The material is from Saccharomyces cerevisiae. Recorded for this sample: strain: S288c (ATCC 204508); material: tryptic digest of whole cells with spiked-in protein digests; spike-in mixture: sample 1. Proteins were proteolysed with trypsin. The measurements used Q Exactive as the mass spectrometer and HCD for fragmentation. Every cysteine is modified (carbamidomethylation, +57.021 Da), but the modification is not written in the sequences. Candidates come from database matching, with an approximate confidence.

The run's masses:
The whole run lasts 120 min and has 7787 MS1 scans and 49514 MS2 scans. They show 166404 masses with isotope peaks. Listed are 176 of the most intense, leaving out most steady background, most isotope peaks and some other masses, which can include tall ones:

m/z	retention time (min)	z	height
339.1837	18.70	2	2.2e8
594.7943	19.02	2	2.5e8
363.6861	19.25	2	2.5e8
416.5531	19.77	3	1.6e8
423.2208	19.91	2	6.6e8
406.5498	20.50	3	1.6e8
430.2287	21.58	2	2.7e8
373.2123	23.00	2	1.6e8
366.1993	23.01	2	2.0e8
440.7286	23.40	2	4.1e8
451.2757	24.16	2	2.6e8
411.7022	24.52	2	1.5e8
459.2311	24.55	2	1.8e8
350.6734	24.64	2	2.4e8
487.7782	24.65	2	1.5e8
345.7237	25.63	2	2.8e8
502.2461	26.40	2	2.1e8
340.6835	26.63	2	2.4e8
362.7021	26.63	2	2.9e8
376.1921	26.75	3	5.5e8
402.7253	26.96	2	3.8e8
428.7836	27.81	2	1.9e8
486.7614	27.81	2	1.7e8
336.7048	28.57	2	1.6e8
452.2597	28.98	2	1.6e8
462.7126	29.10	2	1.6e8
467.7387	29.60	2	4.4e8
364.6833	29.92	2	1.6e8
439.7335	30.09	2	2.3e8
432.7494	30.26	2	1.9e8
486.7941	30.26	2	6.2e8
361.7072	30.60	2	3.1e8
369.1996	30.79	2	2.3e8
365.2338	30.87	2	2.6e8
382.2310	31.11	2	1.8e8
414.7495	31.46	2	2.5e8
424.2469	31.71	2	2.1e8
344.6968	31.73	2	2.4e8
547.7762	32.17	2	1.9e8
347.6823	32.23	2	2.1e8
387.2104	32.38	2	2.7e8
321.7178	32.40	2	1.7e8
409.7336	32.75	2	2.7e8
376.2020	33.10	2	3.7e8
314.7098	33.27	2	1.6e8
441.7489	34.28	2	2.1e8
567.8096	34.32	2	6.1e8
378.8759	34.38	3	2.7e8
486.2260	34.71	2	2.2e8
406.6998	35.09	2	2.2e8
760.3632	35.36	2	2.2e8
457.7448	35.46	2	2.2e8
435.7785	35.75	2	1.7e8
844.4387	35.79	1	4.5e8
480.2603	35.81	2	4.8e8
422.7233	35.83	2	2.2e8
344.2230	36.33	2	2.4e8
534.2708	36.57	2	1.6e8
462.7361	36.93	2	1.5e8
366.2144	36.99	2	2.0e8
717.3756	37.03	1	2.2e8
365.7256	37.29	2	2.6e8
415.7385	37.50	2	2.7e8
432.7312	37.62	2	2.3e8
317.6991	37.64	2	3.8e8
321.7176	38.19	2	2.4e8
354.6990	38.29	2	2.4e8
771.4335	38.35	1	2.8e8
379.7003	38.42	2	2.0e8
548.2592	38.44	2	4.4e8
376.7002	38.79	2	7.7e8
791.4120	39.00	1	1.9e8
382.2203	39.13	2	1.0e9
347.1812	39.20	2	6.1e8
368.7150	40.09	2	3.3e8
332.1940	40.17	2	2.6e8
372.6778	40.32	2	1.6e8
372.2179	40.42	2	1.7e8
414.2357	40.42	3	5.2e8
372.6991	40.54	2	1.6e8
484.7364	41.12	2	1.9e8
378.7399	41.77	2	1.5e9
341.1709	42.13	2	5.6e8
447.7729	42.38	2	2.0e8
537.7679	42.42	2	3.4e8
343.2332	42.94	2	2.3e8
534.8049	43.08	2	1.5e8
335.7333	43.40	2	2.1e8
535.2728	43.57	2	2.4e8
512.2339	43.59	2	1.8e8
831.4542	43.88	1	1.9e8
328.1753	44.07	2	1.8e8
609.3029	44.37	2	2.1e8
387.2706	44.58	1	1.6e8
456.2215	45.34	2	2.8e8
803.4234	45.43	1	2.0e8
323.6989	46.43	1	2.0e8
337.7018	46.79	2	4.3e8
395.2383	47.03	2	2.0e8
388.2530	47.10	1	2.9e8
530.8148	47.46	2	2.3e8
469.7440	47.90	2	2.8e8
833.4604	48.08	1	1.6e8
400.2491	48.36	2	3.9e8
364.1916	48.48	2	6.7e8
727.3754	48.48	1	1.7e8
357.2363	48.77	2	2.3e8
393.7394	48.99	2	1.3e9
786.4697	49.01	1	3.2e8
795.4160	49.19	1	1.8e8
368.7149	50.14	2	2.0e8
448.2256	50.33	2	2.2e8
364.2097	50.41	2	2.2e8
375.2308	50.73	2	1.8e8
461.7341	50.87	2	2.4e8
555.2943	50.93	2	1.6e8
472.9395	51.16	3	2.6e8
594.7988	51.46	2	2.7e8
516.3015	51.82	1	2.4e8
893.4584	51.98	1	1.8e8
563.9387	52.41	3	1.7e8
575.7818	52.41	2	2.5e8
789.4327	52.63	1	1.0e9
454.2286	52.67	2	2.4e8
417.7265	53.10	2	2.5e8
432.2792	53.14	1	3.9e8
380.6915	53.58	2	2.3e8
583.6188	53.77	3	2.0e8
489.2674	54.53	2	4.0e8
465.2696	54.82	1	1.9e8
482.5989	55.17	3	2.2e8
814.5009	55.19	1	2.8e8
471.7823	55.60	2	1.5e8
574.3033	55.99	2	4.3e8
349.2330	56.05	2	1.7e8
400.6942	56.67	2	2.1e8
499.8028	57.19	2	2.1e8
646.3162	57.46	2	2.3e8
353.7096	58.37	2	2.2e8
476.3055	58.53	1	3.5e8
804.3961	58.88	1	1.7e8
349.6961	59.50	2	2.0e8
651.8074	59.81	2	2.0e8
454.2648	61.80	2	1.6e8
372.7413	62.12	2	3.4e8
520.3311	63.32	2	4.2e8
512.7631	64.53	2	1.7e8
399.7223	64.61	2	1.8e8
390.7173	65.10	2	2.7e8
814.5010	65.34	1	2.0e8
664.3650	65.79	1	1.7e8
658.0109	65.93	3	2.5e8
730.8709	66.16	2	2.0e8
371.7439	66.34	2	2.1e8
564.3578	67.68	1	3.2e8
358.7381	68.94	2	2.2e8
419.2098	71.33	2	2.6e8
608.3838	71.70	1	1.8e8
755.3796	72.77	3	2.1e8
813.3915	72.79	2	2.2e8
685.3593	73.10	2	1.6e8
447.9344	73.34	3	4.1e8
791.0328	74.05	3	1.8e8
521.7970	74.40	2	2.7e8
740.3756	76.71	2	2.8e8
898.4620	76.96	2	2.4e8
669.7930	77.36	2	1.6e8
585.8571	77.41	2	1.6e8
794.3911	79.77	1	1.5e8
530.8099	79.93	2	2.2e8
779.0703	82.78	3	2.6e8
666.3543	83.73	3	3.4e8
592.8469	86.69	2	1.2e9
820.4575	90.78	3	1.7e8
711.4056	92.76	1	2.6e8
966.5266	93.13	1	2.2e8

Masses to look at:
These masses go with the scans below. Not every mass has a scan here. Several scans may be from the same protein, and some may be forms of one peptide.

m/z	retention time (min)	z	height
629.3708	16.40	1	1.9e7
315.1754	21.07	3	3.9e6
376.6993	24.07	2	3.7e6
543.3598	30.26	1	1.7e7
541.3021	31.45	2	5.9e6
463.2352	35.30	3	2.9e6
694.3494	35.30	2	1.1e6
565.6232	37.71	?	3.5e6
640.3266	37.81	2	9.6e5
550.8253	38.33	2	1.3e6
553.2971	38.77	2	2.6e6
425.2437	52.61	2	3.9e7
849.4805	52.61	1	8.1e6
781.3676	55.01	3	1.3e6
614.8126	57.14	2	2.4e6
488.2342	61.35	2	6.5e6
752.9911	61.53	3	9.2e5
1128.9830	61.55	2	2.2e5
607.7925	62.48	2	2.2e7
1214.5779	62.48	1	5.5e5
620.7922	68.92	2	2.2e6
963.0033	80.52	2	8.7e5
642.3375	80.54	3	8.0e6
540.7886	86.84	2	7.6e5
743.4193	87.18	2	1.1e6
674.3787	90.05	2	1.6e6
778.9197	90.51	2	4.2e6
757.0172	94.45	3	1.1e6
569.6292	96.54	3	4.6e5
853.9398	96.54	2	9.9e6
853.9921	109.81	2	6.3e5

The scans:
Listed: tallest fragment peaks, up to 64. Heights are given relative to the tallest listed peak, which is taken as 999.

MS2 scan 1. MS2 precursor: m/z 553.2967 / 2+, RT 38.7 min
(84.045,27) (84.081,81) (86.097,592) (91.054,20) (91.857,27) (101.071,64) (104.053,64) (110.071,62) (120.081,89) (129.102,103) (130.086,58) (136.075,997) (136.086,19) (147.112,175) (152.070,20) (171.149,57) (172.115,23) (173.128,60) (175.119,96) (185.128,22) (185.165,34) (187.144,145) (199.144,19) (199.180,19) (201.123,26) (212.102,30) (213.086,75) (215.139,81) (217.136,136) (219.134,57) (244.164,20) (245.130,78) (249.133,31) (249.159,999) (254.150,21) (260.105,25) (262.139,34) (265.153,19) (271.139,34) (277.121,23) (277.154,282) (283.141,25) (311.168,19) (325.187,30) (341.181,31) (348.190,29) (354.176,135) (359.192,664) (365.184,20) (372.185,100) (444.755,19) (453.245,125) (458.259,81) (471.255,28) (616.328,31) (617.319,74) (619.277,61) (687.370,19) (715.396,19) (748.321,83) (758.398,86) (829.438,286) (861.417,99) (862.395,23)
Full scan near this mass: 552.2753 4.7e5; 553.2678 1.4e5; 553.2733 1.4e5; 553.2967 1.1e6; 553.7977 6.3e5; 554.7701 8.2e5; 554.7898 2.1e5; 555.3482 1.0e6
Matched peaks: immonium Q-NH3 at 84.045, immonium K-NH3 at 84.081, immonium L/I at 86.097, immonium Q at 101.071, y1-H2O at 129.102, y1-NH3 at 130.086, immonium Y at 136.075, y1 at 147.112, int TV-CO at 173.128, int IA at 185.128, int TV at 201.123, int PD at 213.086, a2 at 249.159, y2 at 262.139, int AAQ at 271.139, b2 at 277.154, y3-H2O at 341.181, b3 at 348.190, y3 at 359.192, int AAQT at 372.185, y4 at 458.259, y6 at 687.370, y7 at 758.398, y8 at 829.438
Leading candidate: YIAAQTVPDK
Reliability: 0.99
Source protein: Xanthine phosphoribosyltransferase 1 (XPT1, P47165)

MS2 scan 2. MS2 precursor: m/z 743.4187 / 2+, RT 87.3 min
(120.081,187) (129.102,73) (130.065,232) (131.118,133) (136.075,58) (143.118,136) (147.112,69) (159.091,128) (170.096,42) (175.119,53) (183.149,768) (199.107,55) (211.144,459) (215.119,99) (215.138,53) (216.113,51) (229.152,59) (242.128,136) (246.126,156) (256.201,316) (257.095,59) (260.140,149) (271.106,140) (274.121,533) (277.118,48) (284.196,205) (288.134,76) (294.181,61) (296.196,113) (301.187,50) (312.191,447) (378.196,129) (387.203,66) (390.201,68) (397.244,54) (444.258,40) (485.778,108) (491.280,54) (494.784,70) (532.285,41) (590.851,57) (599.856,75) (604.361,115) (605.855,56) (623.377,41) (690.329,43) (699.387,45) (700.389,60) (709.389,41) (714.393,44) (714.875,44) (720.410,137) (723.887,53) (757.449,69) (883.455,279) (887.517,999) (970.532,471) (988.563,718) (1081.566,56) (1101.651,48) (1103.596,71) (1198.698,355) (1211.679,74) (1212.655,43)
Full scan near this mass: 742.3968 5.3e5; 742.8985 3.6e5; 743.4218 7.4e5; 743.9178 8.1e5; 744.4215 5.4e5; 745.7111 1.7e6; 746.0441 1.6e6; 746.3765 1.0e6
Matched peaks: y1-H2O at 129.102, y1 at 147.112, immonium W at 159.091, a2 at 260.140, b2 at 288.134, int TPI-H2O at 294.181, int TPI at 312.191, y4 at 378.196, int PSVI at 397.244, y9²⁺ at 444.258, y10-H2O²⁺ at 485.778, y5 at 491.280, y10²⁺ at 494.784, y12-H2O²⁺ at 590.851, y12²⁺ at 599.856, y6 at 604.361, y9 at 887.517, y10 at 988.563, y11 at 1101.651, y12 at 1198.698
Leading candidate: WTPITPSVIISGSK
Reliability: 0.99
Source protein: Protein SLF1 (SLF1, Q12034)

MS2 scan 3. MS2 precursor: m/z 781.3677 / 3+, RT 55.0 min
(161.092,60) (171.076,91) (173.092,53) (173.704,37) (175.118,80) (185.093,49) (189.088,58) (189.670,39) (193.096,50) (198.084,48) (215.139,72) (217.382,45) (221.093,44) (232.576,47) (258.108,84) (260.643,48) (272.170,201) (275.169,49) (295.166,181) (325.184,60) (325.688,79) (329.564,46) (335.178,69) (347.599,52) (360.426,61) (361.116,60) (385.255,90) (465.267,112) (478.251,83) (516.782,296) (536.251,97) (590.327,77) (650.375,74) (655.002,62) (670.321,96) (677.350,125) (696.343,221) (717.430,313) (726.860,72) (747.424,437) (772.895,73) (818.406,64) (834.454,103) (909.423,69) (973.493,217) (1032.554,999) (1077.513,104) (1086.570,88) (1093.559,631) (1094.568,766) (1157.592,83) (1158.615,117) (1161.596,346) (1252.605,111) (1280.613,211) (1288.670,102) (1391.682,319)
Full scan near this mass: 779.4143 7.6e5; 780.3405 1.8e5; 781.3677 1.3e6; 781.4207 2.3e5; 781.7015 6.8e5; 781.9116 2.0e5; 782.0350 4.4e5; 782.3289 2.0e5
Matched peaks: nothing assigned
Leading candidate: unknown

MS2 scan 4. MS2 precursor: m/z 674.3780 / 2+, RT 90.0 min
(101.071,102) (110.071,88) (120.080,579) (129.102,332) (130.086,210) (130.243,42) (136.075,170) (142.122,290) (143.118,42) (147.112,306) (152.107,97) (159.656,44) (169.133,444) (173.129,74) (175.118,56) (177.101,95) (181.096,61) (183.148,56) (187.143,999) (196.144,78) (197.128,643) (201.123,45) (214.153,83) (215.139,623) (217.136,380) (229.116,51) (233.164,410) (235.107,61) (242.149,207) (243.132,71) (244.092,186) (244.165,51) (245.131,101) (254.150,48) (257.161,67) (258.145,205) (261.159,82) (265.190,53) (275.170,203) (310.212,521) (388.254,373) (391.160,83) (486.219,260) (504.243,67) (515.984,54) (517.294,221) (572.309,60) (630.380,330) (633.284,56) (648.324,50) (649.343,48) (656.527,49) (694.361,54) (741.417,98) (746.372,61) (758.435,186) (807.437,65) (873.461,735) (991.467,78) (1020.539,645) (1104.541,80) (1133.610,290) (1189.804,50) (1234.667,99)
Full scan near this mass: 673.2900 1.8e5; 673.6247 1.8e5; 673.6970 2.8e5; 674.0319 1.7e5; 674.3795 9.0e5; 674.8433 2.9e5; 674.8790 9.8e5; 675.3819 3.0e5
Matched peaks: immonium Q at 101.071, immonium F at 120.080, y1-H2O at 129.102, y1-NH3 at 130.086, y1 at 147.112, a2 at 187.143, b2-H2O at 197.128, int QL-CO at 214.153, b2 at 215.139, int LF-CO at 233.164, int QL at 242.149, int LE at 243.132, int DQ at 244.092, y2-H2O at 257.161, y2-NH3 at 258.145, int LF at 261.159, y2 at 275.170, b3-H2O at 310.212, y3 at 388.254, int FDQ at 391.160, int DQLE at 486.219, int LFDQ at 504.243, y4 at 517.294, b5-H2O at 572.309, y5 at 630.380, y6-NH3 at 741.417, y6 at 758.435, y7 at 873.461, y8 at 1020.539, y9 at 1133.610, y10 at 1234.667
Leading candidate: LTLFDQLELQK
Reliability: 0.99
Source protein: MICOS complex subunit MIC19 (MIC19, P43594)

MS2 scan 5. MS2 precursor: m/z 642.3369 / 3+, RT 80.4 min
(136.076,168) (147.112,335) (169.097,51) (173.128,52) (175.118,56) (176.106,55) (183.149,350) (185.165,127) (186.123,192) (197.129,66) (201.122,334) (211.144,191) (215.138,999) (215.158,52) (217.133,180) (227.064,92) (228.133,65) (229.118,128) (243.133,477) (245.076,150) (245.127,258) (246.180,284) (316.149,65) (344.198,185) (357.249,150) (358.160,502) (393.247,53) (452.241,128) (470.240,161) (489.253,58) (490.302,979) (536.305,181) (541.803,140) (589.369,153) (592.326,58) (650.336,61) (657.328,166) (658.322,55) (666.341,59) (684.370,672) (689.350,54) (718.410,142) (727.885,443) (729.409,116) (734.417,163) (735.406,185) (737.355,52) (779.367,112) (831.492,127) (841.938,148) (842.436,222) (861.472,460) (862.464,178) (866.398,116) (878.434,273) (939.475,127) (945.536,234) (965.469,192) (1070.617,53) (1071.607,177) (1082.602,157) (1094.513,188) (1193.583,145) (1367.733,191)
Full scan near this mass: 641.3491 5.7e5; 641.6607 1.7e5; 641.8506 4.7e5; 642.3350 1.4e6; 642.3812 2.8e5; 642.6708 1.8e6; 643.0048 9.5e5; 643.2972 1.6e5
Matched peaks: y1 at 147.112, int LS-CO at 173.128, y3²⁺ at 197.129, int LS at 201.122, a2 at 215.138, int PF-CO at 217.133, int ED-H2O at 227.064, int NL at 228.133, int DL at 229.118, b2 at 243.133, int ED at 245.076, int PF at 245.127, y2 at 246.180, int DLS at 316.149, int VPF at 344.198, b3 at 358.160, y3 at 393.247, y4 at 490.302, y9²⁺ at 541.803, y5 at 589.369, y10²⁺ at 592.326, y12²⁺ at 684.370, y6 at 718.410, y13²⁺ at 727.885, y7 at 831.492, y15²⁺ at 841.938, y15²⁺ 13C at 842.436, y8 at 945.536, y9 at 1082.602, b10 at 1094.513, y12 at 1367.733
Leading candidate: LEDLSPSTHNLEVPFVK
Reliability: 0.99
Source protein: Eukaryotic translation initiation factor 5A-2 (ANB1, P19211)

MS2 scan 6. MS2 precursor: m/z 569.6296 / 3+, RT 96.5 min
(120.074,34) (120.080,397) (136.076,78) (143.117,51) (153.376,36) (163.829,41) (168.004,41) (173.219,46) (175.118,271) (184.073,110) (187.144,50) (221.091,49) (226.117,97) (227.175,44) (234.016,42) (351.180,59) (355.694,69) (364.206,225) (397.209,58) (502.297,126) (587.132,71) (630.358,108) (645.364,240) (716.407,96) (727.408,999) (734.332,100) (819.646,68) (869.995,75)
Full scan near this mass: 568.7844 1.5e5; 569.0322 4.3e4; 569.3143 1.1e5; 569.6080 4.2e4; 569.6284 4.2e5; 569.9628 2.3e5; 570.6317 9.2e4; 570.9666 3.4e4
Matched peaks: immonium F at 120.080, immonium Y at 136.076, y1 at 175.118, int GY at 221.091, int PQ at 226.117, y6-NH3²⁺ at 355.694, y6²⁺ at 364.206, y4 at 502.297, y5 at 630.358, y6 at 727.408, b7 at 734.332
Leading candidate: VEGIGYDFVPQVLDR
Reliability: 0.90
Source protein: Cystathionine beta-synthase (CYS4, P32582)

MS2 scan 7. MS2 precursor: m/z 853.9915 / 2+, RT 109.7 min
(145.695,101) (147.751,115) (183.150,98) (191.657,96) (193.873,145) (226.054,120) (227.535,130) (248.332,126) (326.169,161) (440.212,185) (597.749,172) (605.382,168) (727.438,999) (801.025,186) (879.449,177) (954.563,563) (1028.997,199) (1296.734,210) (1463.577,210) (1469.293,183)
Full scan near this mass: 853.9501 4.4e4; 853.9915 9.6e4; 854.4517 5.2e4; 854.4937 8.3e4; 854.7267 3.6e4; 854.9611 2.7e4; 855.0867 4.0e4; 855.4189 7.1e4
Matched peaks: int PLD at 326.169, int PLDN at 440.212, y7 at 727.438, y9 at 954.563, y12 at 1296.734
Leading candidate: LSPLDNINLPAALLSR
Reliability: 0.60
Not ruled out: something unlisted (0.40)
Source protein: DNA replication licensing factor MCM7 (MCM7, P38132), if the peptide is right

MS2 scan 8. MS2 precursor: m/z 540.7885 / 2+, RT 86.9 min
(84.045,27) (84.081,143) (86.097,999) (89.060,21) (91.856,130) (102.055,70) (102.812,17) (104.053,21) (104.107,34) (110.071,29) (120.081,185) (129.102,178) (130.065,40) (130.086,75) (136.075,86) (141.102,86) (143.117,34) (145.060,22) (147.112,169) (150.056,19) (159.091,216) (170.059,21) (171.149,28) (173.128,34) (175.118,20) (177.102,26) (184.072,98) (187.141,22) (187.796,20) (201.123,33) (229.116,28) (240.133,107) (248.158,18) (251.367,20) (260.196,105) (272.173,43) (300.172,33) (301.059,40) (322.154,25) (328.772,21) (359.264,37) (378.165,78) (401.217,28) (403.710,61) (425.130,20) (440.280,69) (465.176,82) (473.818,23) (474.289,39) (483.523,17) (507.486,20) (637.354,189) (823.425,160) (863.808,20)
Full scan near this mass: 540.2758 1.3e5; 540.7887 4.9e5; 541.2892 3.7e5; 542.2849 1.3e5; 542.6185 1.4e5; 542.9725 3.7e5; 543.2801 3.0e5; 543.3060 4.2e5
Matched peaks: immonium K-NH3 at 84.081, immonium L/I at 86.097, y1-H2O at 129.102, y1-NH3 at 130.086, immonium Y at 136.075, b2 at 145.060, y1 at 147.112, immonium W at 159.091, int SL-CO at 173.128, int SL at 201.123, b3-H2O at 240.133, y2 at 260.196, int LW-CO at 272.173, int LW at 300.172, y3 at 359.264, int YDV at 378.165, y6-NH3²⁺ at 403.710, int WYD at 465.176, y4 at 474.289, y5 at 637.354, y6 at 823.425
Leading candidate: GSLWYDVLK
Reliability: 0.99
Source protein: Uncharacterized protein YGR266W (YGR266W, P53326)

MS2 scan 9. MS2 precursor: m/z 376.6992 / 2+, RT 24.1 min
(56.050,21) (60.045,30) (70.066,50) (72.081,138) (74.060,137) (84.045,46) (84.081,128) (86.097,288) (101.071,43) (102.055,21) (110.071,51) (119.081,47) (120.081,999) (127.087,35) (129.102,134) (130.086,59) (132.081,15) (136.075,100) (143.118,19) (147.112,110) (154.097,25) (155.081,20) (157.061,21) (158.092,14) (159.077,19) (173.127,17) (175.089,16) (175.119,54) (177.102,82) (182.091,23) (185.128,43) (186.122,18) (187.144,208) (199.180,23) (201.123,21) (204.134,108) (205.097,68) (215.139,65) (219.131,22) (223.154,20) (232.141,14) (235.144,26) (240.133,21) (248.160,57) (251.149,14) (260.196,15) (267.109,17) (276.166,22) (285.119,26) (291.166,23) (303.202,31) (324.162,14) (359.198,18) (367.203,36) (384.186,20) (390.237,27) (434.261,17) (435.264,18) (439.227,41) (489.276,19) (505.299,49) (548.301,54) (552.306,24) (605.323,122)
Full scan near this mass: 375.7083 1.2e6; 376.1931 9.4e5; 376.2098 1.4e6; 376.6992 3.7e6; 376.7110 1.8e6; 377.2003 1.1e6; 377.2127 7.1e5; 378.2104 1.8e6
Matched peaks: immonium S at 60.045, immonium V at 72.081, immonium T at 74.060, immonium K-NH3 at 84.081, immonium F at 120.081, y1-H2O at 129.102, y1-NH3 at 130.086, y1 at 147.112, int GT at 159.077, a2 at 177.102, y2-H2O at 186.122, y2 at 204.134, b2 at 205.097, y3 at 303.202, y4 at 390.237, y6 at 548.301, y7 at 605.323
Leading candidate: FGGTSVGK
Reliability: 0.99
Source protein: Aspartokinase (HOM3, P10869)

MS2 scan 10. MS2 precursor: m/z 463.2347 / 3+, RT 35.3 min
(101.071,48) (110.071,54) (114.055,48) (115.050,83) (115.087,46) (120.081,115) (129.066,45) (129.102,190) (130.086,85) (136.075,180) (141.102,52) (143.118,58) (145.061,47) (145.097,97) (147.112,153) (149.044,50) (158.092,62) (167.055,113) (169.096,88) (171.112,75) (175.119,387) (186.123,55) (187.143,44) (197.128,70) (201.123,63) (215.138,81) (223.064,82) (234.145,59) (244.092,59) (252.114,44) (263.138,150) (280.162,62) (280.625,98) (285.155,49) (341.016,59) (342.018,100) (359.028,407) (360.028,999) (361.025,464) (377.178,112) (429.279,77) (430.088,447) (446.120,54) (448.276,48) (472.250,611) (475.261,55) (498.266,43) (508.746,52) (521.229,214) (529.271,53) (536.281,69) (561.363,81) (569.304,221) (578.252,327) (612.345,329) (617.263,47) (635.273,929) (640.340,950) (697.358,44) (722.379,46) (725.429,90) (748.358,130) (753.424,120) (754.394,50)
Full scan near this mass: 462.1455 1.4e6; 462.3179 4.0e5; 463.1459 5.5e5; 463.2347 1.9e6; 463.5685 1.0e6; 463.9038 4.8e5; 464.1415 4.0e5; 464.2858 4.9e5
Matched peaks: int GG at 115.050, int PA-CO at 141.102, int LG-CO at 143.118, int GS at 145.061, y1-NH3 at 158.092, int PA at 169.096, int LG at 171.112, y1 at 175.119, y5-H2O²⁺ at 252.114, y6-H2O²⁺ at 280.625, b5²⁺ at 285.155, y3 at 377.178, b4 at 472.250, y5 at 521.229, b5 at 569.304, y6 at 578.252, a6 at 612.345, y7-H2O at 617.263, y7 at 635.273, b6 at 640.340, a7 at 725.429, y8 at 748.358, b7 at 753.424
Leading candidate: SRLDPALGGGSSDR
Reliability: 0.99
Source protein: Eukaryotic translation initiation factor 4B (TIF3, P34167)

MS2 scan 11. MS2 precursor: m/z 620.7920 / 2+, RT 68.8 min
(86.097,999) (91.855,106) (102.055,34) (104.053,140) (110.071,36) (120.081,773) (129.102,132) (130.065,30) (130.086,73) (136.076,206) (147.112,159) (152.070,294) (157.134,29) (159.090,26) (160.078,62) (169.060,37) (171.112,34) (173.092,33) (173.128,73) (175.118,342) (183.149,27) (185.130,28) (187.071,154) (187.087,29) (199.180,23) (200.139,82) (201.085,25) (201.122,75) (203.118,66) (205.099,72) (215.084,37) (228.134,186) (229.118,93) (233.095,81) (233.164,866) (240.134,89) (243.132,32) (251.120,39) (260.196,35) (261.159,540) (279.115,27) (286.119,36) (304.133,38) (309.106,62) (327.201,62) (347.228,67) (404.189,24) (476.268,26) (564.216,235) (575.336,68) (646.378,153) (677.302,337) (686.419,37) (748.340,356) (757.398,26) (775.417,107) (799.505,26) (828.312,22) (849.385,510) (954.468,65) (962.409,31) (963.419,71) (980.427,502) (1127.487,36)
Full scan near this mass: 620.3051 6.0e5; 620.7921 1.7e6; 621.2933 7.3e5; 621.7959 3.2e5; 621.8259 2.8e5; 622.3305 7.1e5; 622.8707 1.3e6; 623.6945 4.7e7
Matched peaks: immonium L/I at 86.097, immonium M at 104.053, immonium F at 120.081, int AL-CO at 157.134, int TA at 173.092, y1 at 175.118, int AL at 185.130, int MT-CO at 205.099, int MT-H2O at 215.084, int MT at 233.095, a2 at 233.164, int FM-CO at 251.120, b2 at 261.159, int FM at 279.115, int MTA-H2O at 286.119, int MTA at 304.133, y3 at 404.189, y4 at 564.216, y5 at 677.302, y6 at 748.340, y7 at 849.385, y8-H2O at 962.409, y8 at 980.427, y9 at 1127.487
Leading candidate: LFMTALCNDR
Reliability: 0.99
Source protein: Aspartokinase (HOM3, P10869)

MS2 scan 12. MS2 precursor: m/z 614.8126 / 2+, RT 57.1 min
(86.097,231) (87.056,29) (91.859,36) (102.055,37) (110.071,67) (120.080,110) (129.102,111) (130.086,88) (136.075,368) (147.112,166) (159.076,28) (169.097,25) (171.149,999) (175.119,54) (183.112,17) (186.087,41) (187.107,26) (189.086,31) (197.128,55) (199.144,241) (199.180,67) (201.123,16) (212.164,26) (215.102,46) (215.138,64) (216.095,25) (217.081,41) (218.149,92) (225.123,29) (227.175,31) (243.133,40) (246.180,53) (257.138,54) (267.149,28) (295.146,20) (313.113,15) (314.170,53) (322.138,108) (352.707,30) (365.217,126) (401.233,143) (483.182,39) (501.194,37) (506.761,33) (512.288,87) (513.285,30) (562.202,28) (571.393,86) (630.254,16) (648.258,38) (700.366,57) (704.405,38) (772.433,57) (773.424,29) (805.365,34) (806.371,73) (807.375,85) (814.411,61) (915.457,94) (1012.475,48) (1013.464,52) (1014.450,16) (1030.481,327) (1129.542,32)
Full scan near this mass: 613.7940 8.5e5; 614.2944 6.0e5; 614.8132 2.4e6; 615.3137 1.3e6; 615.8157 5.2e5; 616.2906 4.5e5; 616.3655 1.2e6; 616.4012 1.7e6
Matched peaks: immonium N at 87.056, immonium F at 120.080, y1-H2O at 129.102, y1-NH3 at 130.086, y1 at 147.112, a2 at 171.149, int VD-CO at 187.107, int ST at 189.086, b2 at 199.144, y2-NH3 at 201.123, int VD at 215.102, int TN at 216.095, int DT at 217.081, y2 at 218.149, b3 at 314.170, y3 at 365.217, y4 at 512.288, y6 at 700.366, y7 at 814.411, y8 at 915.457, y9-H2O at 1012.475, y9-NH3 at 1013.464, y9 at 1030.481, y10 at 1129.542
Leading candidate: VVDTNSTFFAK
Reliability: 0.99
Source protein: Uncharacterized protein YMR178W (YMR178W, Q03219)

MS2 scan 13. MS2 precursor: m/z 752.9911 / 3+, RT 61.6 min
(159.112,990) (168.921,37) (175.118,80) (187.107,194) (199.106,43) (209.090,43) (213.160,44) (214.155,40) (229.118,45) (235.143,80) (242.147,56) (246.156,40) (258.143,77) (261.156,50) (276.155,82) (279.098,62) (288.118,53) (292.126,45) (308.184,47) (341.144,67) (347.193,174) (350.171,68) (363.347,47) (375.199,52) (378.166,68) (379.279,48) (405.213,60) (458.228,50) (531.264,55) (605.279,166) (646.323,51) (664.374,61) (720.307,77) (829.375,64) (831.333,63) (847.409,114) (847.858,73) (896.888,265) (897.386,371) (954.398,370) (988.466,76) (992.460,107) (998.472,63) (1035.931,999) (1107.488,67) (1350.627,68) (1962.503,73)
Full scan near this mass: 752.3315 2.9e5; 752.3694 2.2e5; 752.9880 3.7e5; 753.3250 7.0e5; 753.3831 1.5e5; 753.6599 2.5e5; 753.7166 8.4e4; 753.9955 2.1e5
Matched peaks: a2 at 159.112, b2 at 187.107, int VL at 213.160, y2-H2O at 258.143, y2 at 276.155, int YD at 279.098, y3 at 347.193, b3 at 350.171, int VYD at 378.166, y4-H2O at 458.228, y5 at 605.279, y6 at 720.307, y7-H2O at 831.333, y15²⁺ at 896.888, y15²⁺ 13C at 897.386, y16²⁺ at 954.398, y17²⁺ at 1035.931
Leading candidate: SVYDVLRTEDDDEDEEAEK
Reliability: 0.90
Source protein: Eukaryotic translation initiation factor 4B (TIF3, P34167)

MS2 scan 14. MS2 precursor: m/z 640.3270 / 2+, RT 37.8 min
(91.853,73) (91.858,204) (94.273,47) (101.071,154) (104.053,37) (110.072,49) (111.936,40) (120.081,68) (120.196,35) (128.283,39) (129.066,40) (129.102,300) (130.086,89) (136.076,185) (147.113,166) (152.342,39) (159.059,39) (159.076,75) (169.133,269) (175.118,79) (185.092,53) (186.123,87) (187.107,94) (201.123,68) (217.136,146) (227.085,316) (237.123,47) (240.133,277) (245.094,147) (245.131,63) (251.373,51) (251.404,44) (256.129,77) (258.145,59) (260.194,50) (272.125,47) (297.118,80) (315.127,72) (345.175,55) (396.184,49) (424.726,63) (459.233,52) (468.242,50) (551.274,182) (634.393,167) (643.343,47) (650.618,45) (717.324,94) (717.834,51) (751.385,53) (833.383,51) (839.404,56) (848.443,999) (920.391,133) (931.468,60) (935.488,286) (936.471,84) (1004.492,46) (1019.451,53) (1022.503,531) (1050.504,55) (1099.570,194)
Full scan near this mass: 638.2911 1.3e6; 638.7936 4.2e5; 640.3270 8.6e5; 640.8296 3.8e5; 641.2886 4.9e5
Matched peaks: b2 at 159.076, y1 at 175.118, b3-H2O at 240.133, b3 at 258.145, int SSP at 272.125, b4 at 345.175, y8²⁺ at 424.726, y9-H2O²⁺ at 459.233, y9²⁺ at 468.242, y5 at 551.274, y7 at 751.385, y8 at 848.443, y9 at 935.488, y10-H2O at 1004.492, y10 at 1022.503
Leading candidate: ASVSSPSISTTSR
Reliability: 0.99
Source protein: Serine/threonine-protein kinase PKH1 (PKH1, Q03407)

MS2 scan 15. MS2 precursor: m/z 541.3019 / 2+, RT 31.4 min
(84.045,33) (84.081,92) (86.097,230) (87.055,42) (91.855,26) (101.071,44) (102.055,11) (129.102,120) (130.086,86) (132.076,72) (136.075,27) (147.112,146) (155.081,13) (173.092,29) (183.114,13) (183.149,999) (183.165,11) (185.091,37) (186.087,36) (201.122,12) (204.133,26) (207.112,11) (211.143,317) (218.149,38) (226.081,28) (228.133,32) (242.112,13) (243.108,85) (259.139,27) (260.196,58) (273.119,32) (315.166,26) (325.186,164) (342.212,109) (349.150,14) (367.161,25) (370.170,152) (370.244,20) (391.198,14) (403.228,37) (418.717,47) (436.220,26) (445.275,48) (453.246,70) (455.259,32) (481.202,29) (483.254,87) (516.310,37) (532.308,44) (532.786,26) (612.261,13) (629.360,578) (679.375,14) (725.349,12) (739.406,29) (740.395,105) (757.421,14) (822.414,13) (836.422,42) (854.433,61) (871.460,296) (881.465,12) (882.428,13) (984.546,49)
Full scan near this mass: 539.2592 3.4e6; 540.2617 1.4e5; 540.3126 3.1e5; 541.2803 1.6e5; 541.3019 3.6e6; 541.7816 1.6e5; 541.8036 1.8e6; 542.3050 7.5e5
Matched peaks: immonium Q-NH3 at 84.045, immonium K-NH3 at 84.081, immonium L/I at 86.097, immonium N at 87.055, immonium Q at 101.071, y1-H2O at 129.102, y1-NH3 at 130.086, y1 at 147.112, a2 at 183.149, int PS at 185.091, int GQ at 186.087, b2 at 211.143, int IN at 228.133, int PSG at 242.112, int NQ at 243.108, y2 at 260.196, int SGQ at 273.119, b3 at 325.186, int QPSG at 370.170, y3-H2O at 370.244, b4-NH3 at 436.220, y4 at 445.275, b4 at 453.246, int PSGQI at 483.254, y5 at 532.308, parent-NH3²⁺ at 532.786, y6 at 629.360, y7-H2O at 739.406, y7-NH3 at 740.395, y7 at 757.421, b8 at 822.414, y8-NH3 at 854.433, y8 at 871.460, y9 at 984.546
Leading candidate: PINQPSGQIK
Reliability: 0.99
Source protein: Ribosome maturation protein SDO1 (SDO1, Q07953)

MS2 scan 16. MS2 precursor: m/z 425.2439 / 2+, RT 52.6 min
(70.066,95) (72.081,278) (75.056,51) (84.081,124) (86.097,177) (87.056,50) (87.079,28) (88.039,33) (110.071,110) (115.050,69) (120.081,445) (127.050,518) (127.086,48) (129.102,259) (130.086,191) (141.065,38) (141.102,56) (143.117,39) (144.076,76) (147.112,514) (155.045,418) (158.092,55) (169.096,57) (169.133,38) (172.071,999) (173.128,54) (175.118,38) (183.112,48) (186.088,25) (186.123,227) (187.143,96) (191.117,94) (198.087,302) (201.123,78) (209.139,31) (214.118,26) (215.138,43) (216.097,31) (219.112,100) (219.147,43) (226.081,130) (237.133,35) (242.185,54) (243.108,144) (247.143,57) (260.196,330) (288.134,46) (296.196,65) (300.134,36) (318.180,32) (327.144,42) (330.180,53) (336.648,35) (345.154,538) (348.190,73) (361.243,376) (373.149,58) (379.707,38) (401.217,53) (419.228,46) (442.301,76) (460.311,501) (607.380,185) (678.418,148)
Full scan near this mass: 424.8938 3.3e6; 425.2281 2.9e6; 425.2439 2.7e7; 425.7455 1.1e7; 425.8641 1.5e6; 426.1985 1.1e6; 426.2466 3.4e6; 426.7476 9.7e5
Matched peaks: immonium V at 72.081, immonium K-NH3 at 84.081, immonium L/I at 86.097, immonium N at 87.056, immonium F at 120.081, y1-H2O at 129.102, y1-NH3 at 130.086, a2 at 144.076, y1 at 147.112, b2-NH3 at 155.045, int NA-CO at 158.092, b2 at 172.071, int VT-CO at 173.128, int VT-H2O at 183.112, int NA at 186.088, int TL-CO at 187.143, int AF-CO at 191.117, int VT at 201.123, int TL at 215.138, int AF at 219.112, int FV-CO at 219.147, b3-NH3 at 226.081, y2-H2O at 242.185, b3 at 243.108, int FV at 247.143, y2 at 260.196, int AFV at 318.180, int FVT-H2O at 330.180, int FVT at 348.190, y3 at 361.243, b4-NH3 at 373.149, int AFVT at 419.228, y4-H2O at 442.301, y4 at 460.311, y5 at 607.380, y6 at 678.418
Leading candidate: GNAFVTLK
Reliability: 0.99
Source protein: Eukaryotic translation initiation factor 4B (TIF3, P34167)

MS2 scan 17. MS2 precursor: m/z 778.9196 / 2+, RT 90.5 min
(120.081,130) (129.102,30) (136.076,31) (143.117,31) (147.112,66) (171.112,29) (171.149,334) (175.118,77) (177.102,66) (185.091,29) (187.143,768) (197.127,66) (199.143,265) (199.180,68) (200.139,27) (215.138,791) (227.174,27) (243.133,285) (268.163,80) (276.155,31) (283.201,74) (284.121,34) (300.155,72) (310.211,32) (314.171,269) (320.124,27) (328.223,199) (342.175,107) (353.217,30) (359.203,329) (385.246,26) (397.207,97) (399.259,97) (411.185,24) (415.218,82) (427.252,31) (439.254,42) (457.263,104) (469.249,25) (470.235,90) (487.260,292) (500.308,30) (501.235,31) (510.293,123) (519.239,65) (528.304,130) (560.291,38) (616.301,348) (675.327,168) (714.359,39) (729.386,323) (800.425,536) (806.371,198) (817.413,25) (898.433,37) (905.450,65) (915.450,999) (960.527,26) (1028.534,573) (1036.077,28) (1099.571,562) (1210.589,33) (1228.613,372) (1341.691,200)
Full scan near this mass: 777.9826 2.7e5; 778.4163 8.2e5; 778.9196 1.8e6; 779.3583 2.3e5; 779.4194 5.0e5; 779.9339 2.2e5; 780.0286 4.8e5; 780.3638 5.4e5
Matched peaks: nothing assigned
Leading candidate: not identified

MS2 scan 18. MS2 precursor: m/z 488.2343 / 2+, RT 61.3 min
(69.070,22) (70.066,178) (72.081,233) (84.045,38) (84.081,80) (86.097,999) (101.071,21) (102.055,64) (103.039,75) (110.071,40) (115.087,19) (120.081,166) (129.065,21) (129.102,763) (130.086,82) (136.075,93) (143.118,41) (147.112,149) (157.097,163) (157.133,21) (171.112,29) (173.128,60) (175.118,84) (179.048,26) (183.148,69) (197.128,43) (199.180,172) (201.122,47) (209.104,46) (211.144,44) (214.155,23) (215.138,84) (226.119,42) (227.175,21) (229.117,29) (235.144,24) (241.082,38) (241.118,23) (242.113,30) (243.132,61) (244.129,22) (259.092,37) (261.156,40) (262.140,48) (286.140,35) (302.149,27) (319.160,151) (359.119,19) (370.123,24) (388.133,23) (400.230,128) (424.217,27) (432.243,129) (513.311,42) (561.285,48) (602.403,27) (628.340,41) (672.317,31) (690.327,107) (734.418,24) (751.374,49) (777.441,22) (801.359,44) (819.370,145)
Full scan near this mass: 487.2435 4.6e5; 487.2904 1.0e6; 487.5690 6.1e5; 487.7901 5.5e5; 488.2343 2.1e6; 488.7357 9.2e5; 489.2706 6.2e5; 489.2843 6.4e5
Matched peaks: immonium E-H2O at 84.045, immonium E at 102.055, y1 at 175.118, y4 at 561.285, b5 at 672.317, y5 at 690.327, b6 at 801.359, y6 at 819.370
Leading candidate: REEWAER
Reliability: 0.80
Not ruled out: something unlisted (0.20)
Source protein: Serine/threonine-protein kinase PKH1 (PKH1, Q03407), if the peptide is right

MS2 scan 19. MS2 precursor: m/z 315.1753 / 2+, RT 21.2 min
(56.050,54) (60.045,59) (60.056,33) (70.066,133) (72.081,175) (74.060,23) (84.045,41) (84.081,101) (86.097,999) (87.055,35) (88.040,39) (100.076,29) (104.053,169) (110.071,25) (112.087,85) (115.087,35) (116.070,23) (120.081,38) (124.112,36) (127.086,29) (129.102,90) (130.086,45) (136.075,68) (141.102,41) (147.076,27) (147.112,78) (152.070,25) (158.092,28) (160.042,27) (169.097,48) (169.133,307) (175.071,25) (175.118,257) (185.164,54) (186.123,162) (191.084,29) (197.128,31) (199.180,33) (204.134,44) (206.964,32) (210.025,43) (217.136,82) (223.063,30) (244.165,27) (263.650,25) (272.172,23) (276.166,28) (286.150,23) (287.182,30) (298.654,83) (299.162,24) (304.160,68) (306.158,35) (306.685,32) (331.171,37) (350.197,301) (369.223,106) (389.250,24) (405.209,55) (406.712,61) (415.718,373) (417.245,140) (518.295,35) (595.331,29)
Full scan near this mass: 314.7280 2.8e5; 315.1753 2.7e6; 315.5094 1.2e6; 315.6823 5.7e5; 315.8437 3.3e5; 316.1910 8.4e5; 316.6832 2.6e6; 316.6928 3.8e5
Matched peaks: nothing assigned
Leading candidate: unassigned

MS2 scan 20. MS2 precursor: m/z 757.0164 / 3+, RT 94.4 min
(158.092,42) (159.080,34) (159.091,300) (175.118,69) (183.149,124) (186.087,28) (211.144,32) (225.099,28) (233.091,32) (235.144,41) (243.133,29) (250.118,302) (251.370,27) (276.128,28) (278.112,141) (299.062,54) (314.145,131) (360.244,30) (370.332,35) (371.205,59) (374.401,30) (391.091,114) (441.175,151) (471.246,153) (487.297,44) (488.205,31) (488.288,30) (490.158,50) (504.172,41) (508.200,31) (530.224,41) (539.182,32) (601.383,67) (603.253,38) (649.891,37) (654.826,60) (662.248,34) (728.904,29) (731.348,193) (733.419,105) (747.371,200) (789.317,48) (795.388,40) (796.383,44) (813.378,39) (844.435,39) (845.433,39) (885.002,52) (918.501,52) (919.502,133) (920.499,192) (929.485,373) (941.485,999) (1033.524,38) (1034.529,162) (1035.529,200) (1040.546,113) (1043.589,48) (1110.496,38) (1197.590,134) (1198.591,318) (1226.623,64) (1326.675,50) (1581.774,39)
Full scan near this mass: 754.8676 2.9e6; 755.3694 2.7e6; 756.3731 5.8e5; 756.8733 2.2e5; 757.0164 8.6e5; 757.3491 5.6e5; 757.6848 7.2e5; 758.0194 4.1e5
Matched peaks: immonium W at 159.091, a2 at 250.118, b2 at 278.112, y3 at 371.205, int CDD at 391.091, b3 at 441.175, y8²⁺ at 471.246, int VCDD at 490.158, int CDDL at 504.172, int DDLW at 530.224, y6 at 731.348, y7 at 844.435, y7 13C at 845.433, y8 at 941.485, y9 at 1040.546, y10 at 1226.623
Leading candidate: NYYVCDDLWVPICSISHK
Reliability: 0.90
Source protein: Uncharacterized protein YMR178W (YMR178W, Q03219)

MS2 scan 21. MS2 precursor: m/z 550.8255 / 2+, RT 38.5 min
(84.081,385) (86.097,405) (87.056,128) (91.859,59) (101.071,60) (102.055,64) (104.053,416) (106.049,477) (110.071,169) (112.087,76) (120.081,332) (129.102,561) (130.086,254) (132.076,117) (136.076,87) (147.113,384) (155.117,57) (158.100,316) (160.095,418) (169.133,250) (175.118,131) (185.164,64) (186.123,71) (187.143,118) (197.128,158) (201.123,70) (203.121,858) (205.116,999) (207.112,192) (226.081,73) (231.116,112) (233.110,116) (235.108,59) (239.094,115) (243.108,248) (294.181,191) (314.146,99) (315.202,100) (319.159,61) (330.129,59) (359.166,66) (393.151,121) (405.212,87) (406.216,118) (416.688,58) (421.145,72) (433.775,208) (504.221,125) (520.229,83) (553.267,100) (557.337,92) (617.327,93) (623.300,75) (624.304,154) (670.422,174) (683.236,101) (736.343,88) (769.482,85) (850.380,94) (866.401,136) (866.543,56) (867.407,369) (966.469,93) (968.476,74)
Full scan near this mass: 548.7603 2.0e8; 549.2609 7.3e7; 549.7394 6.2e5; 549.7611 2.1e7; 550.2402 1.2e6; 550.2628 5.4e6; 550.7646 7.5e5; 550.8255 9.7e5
Matched peaks: immonium K-NH3 at 84.081, immonium L/I at 86.097, immonium N at 87.056, immonium F at 120.081, y1-H2O at 129.102, y1-NH3 at 130.086, y1 at 147.113, y2-NH3 at 201.123, a2 at 207.112, b2 at 235.108, b3-H2O at 314.146, y3 at 315.202, y8²⁺ at 433.775, y5 at 557.337, y6 at 670.422, y8 at 866.543
Leading candidate: FSPVINKPAK
Reliability: 0.99
Source protein: Ribosome maturation protein SDO1 (SDO1, Q07953)

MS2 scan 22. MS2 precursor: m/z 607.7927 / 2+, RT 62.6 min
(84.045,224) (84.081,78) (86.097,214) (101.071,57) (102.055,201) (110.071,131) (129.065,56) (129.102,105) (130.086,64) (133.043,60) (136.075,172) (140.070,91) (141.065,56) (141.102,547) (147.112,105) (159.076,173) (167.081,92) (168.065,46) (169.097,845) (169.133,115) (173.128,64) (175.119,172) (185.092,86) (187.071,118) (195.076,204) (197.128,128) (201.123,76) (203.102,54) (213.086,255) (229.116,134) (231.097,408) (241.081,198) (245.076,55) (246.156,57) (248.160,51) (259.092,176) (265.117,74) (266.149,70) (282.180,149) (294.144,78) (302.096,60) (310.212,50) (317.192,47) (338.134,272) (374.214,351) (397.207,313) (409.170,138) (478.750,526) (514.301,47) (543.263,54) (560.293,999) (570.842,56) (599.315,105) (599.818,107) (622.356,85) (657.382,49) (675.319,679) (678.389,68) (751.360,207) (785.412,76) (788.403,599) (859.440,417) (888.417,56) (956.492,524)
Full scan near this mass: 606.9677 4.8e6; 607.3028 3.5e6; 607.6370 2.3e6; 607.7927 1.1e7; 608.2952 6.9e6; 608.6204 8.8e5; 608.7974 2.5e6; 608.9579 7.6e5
Matched peaks: immonium E-H2O at 84.045, immonium L/I at 86.097, int GA-CO at 101.071, a1 at 102.055, int GA at 129.065, int PA-CO at 141.102, int PA at 169.097, y1 at 175.119, int LD-CO at 201.123, int LD at 229.116, a2 at 231.097, b2-H2O at 241.081, y2 at 246.156, b2 at 259.092, int PAL at 282.180, y3 at 317.192, b3-H2O at 338.134, y4 at 374.214, int PALD at 397.207, b4-H2O at 409.170, y9²⁺ at 478.750, y5 at 560.293, y6 at 675.319, y7 at 788.403, y8 at 859.440, y9 at 956.492
Leading candidate: EEPALDWGAAR
Reliability: 0.99
Source protein: Eukaryotic translation initiation factor 4B (TIF3, P34167)

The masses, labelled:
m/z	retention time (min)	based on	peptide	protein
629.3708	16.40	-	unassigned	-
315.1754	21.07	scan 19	unassigned	-
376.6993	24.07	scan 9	FGGTSVGK	HOM3
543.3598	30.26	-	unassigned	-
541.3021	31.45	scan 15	PINQPSGQIK	SDO1
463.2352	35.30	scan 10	SRLDPALGGGSSDR	TIF3
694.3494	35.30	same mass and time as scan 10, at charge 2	SRLDPALGGGSSDR	TIF3
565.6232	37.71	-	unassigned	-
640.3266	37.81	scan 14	ASVSSPSISTTSR	PKH1
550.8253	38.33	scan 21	FSPVINKPAK	SDO1
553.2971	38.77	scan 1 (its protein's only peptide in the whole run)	YIAAQTVPDK	XPT1 (rests on one peptide)
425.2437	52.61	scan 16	GNAFVTLK	TIF3
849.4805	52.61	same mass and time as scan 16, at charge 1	GNAFVTLK	TIF3
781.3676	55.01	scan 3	unassigned	-
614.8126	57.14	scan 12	VVDTNSTFFAK	YMR178W
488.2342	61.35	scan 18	REEWAER (uncertain)	PKH1, if the peptide is right
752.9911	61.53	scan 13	SVYDVLRTEDDDEDEEAEK	TIF3
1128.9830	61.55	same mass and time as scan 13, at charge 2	SVYDVLRTEDDDEDEEAEK	TIF3
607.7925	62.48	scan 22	EEPALDWGAAR	TIF3
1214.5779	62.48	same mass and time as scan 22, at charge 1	EEPALDWGAAR	TIF3
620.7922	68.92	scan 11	LFMTALCNDR	HOM3
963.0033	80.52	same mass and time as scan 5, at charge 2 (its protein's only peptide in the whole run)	LEDLSPSTHNLEVPFVK	ANB1 (rests on one peptide)
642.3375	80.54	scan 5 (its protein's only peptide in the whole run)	LEDLSPSTHNLEVPFVK	ANB1 (rests on one peptide)
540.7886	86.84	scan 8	GSLWYDVLK	YGR266W
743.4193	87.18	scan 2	WTPITPSVIISGSK	SLF1
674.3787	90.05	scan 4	LTLFDQLELQK	MIC19
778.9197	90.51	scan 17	unassigned	-
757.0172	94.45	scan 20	NYYVCDDLWVPICSISHK	YMR178W
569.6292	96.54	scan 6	VEGIGYDFVPQVLDR	CYS4
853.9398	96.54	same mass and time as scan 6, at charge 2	VEGIGYDFVPQVLDR	CYS4
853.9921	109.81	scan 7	LSPLDNINLPAALLSR (uncertain)	MCM7, if the peptide is right

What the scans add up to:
- Scans 9 and 11: 2 peptides of Aspartokinase (HOM3, P10869). These scans cover residues 19-26 and 152-161 of its 527 residues.
- Scans 10, 13, 16 and 22: 4 peptides of Eukaryotic translation initiation factor 4B (TIF3, P34167). These scans cover residues 76-89, 148-155, 336-346 and 380-398 of its 436 residues.
- Scans 12 and 20: 2 peptides of Uncharacterized protein YMR178W (YMR178W, Q03219). These scans cover residues 20-30 and 134-151 of its 274 residues.
- Scans 15 and 21: 2 peptides of Ribosome maturation protein SDO1 (SDO1, Q07953). These scans cover residues 2-11 and 142-151 of its 250 residues.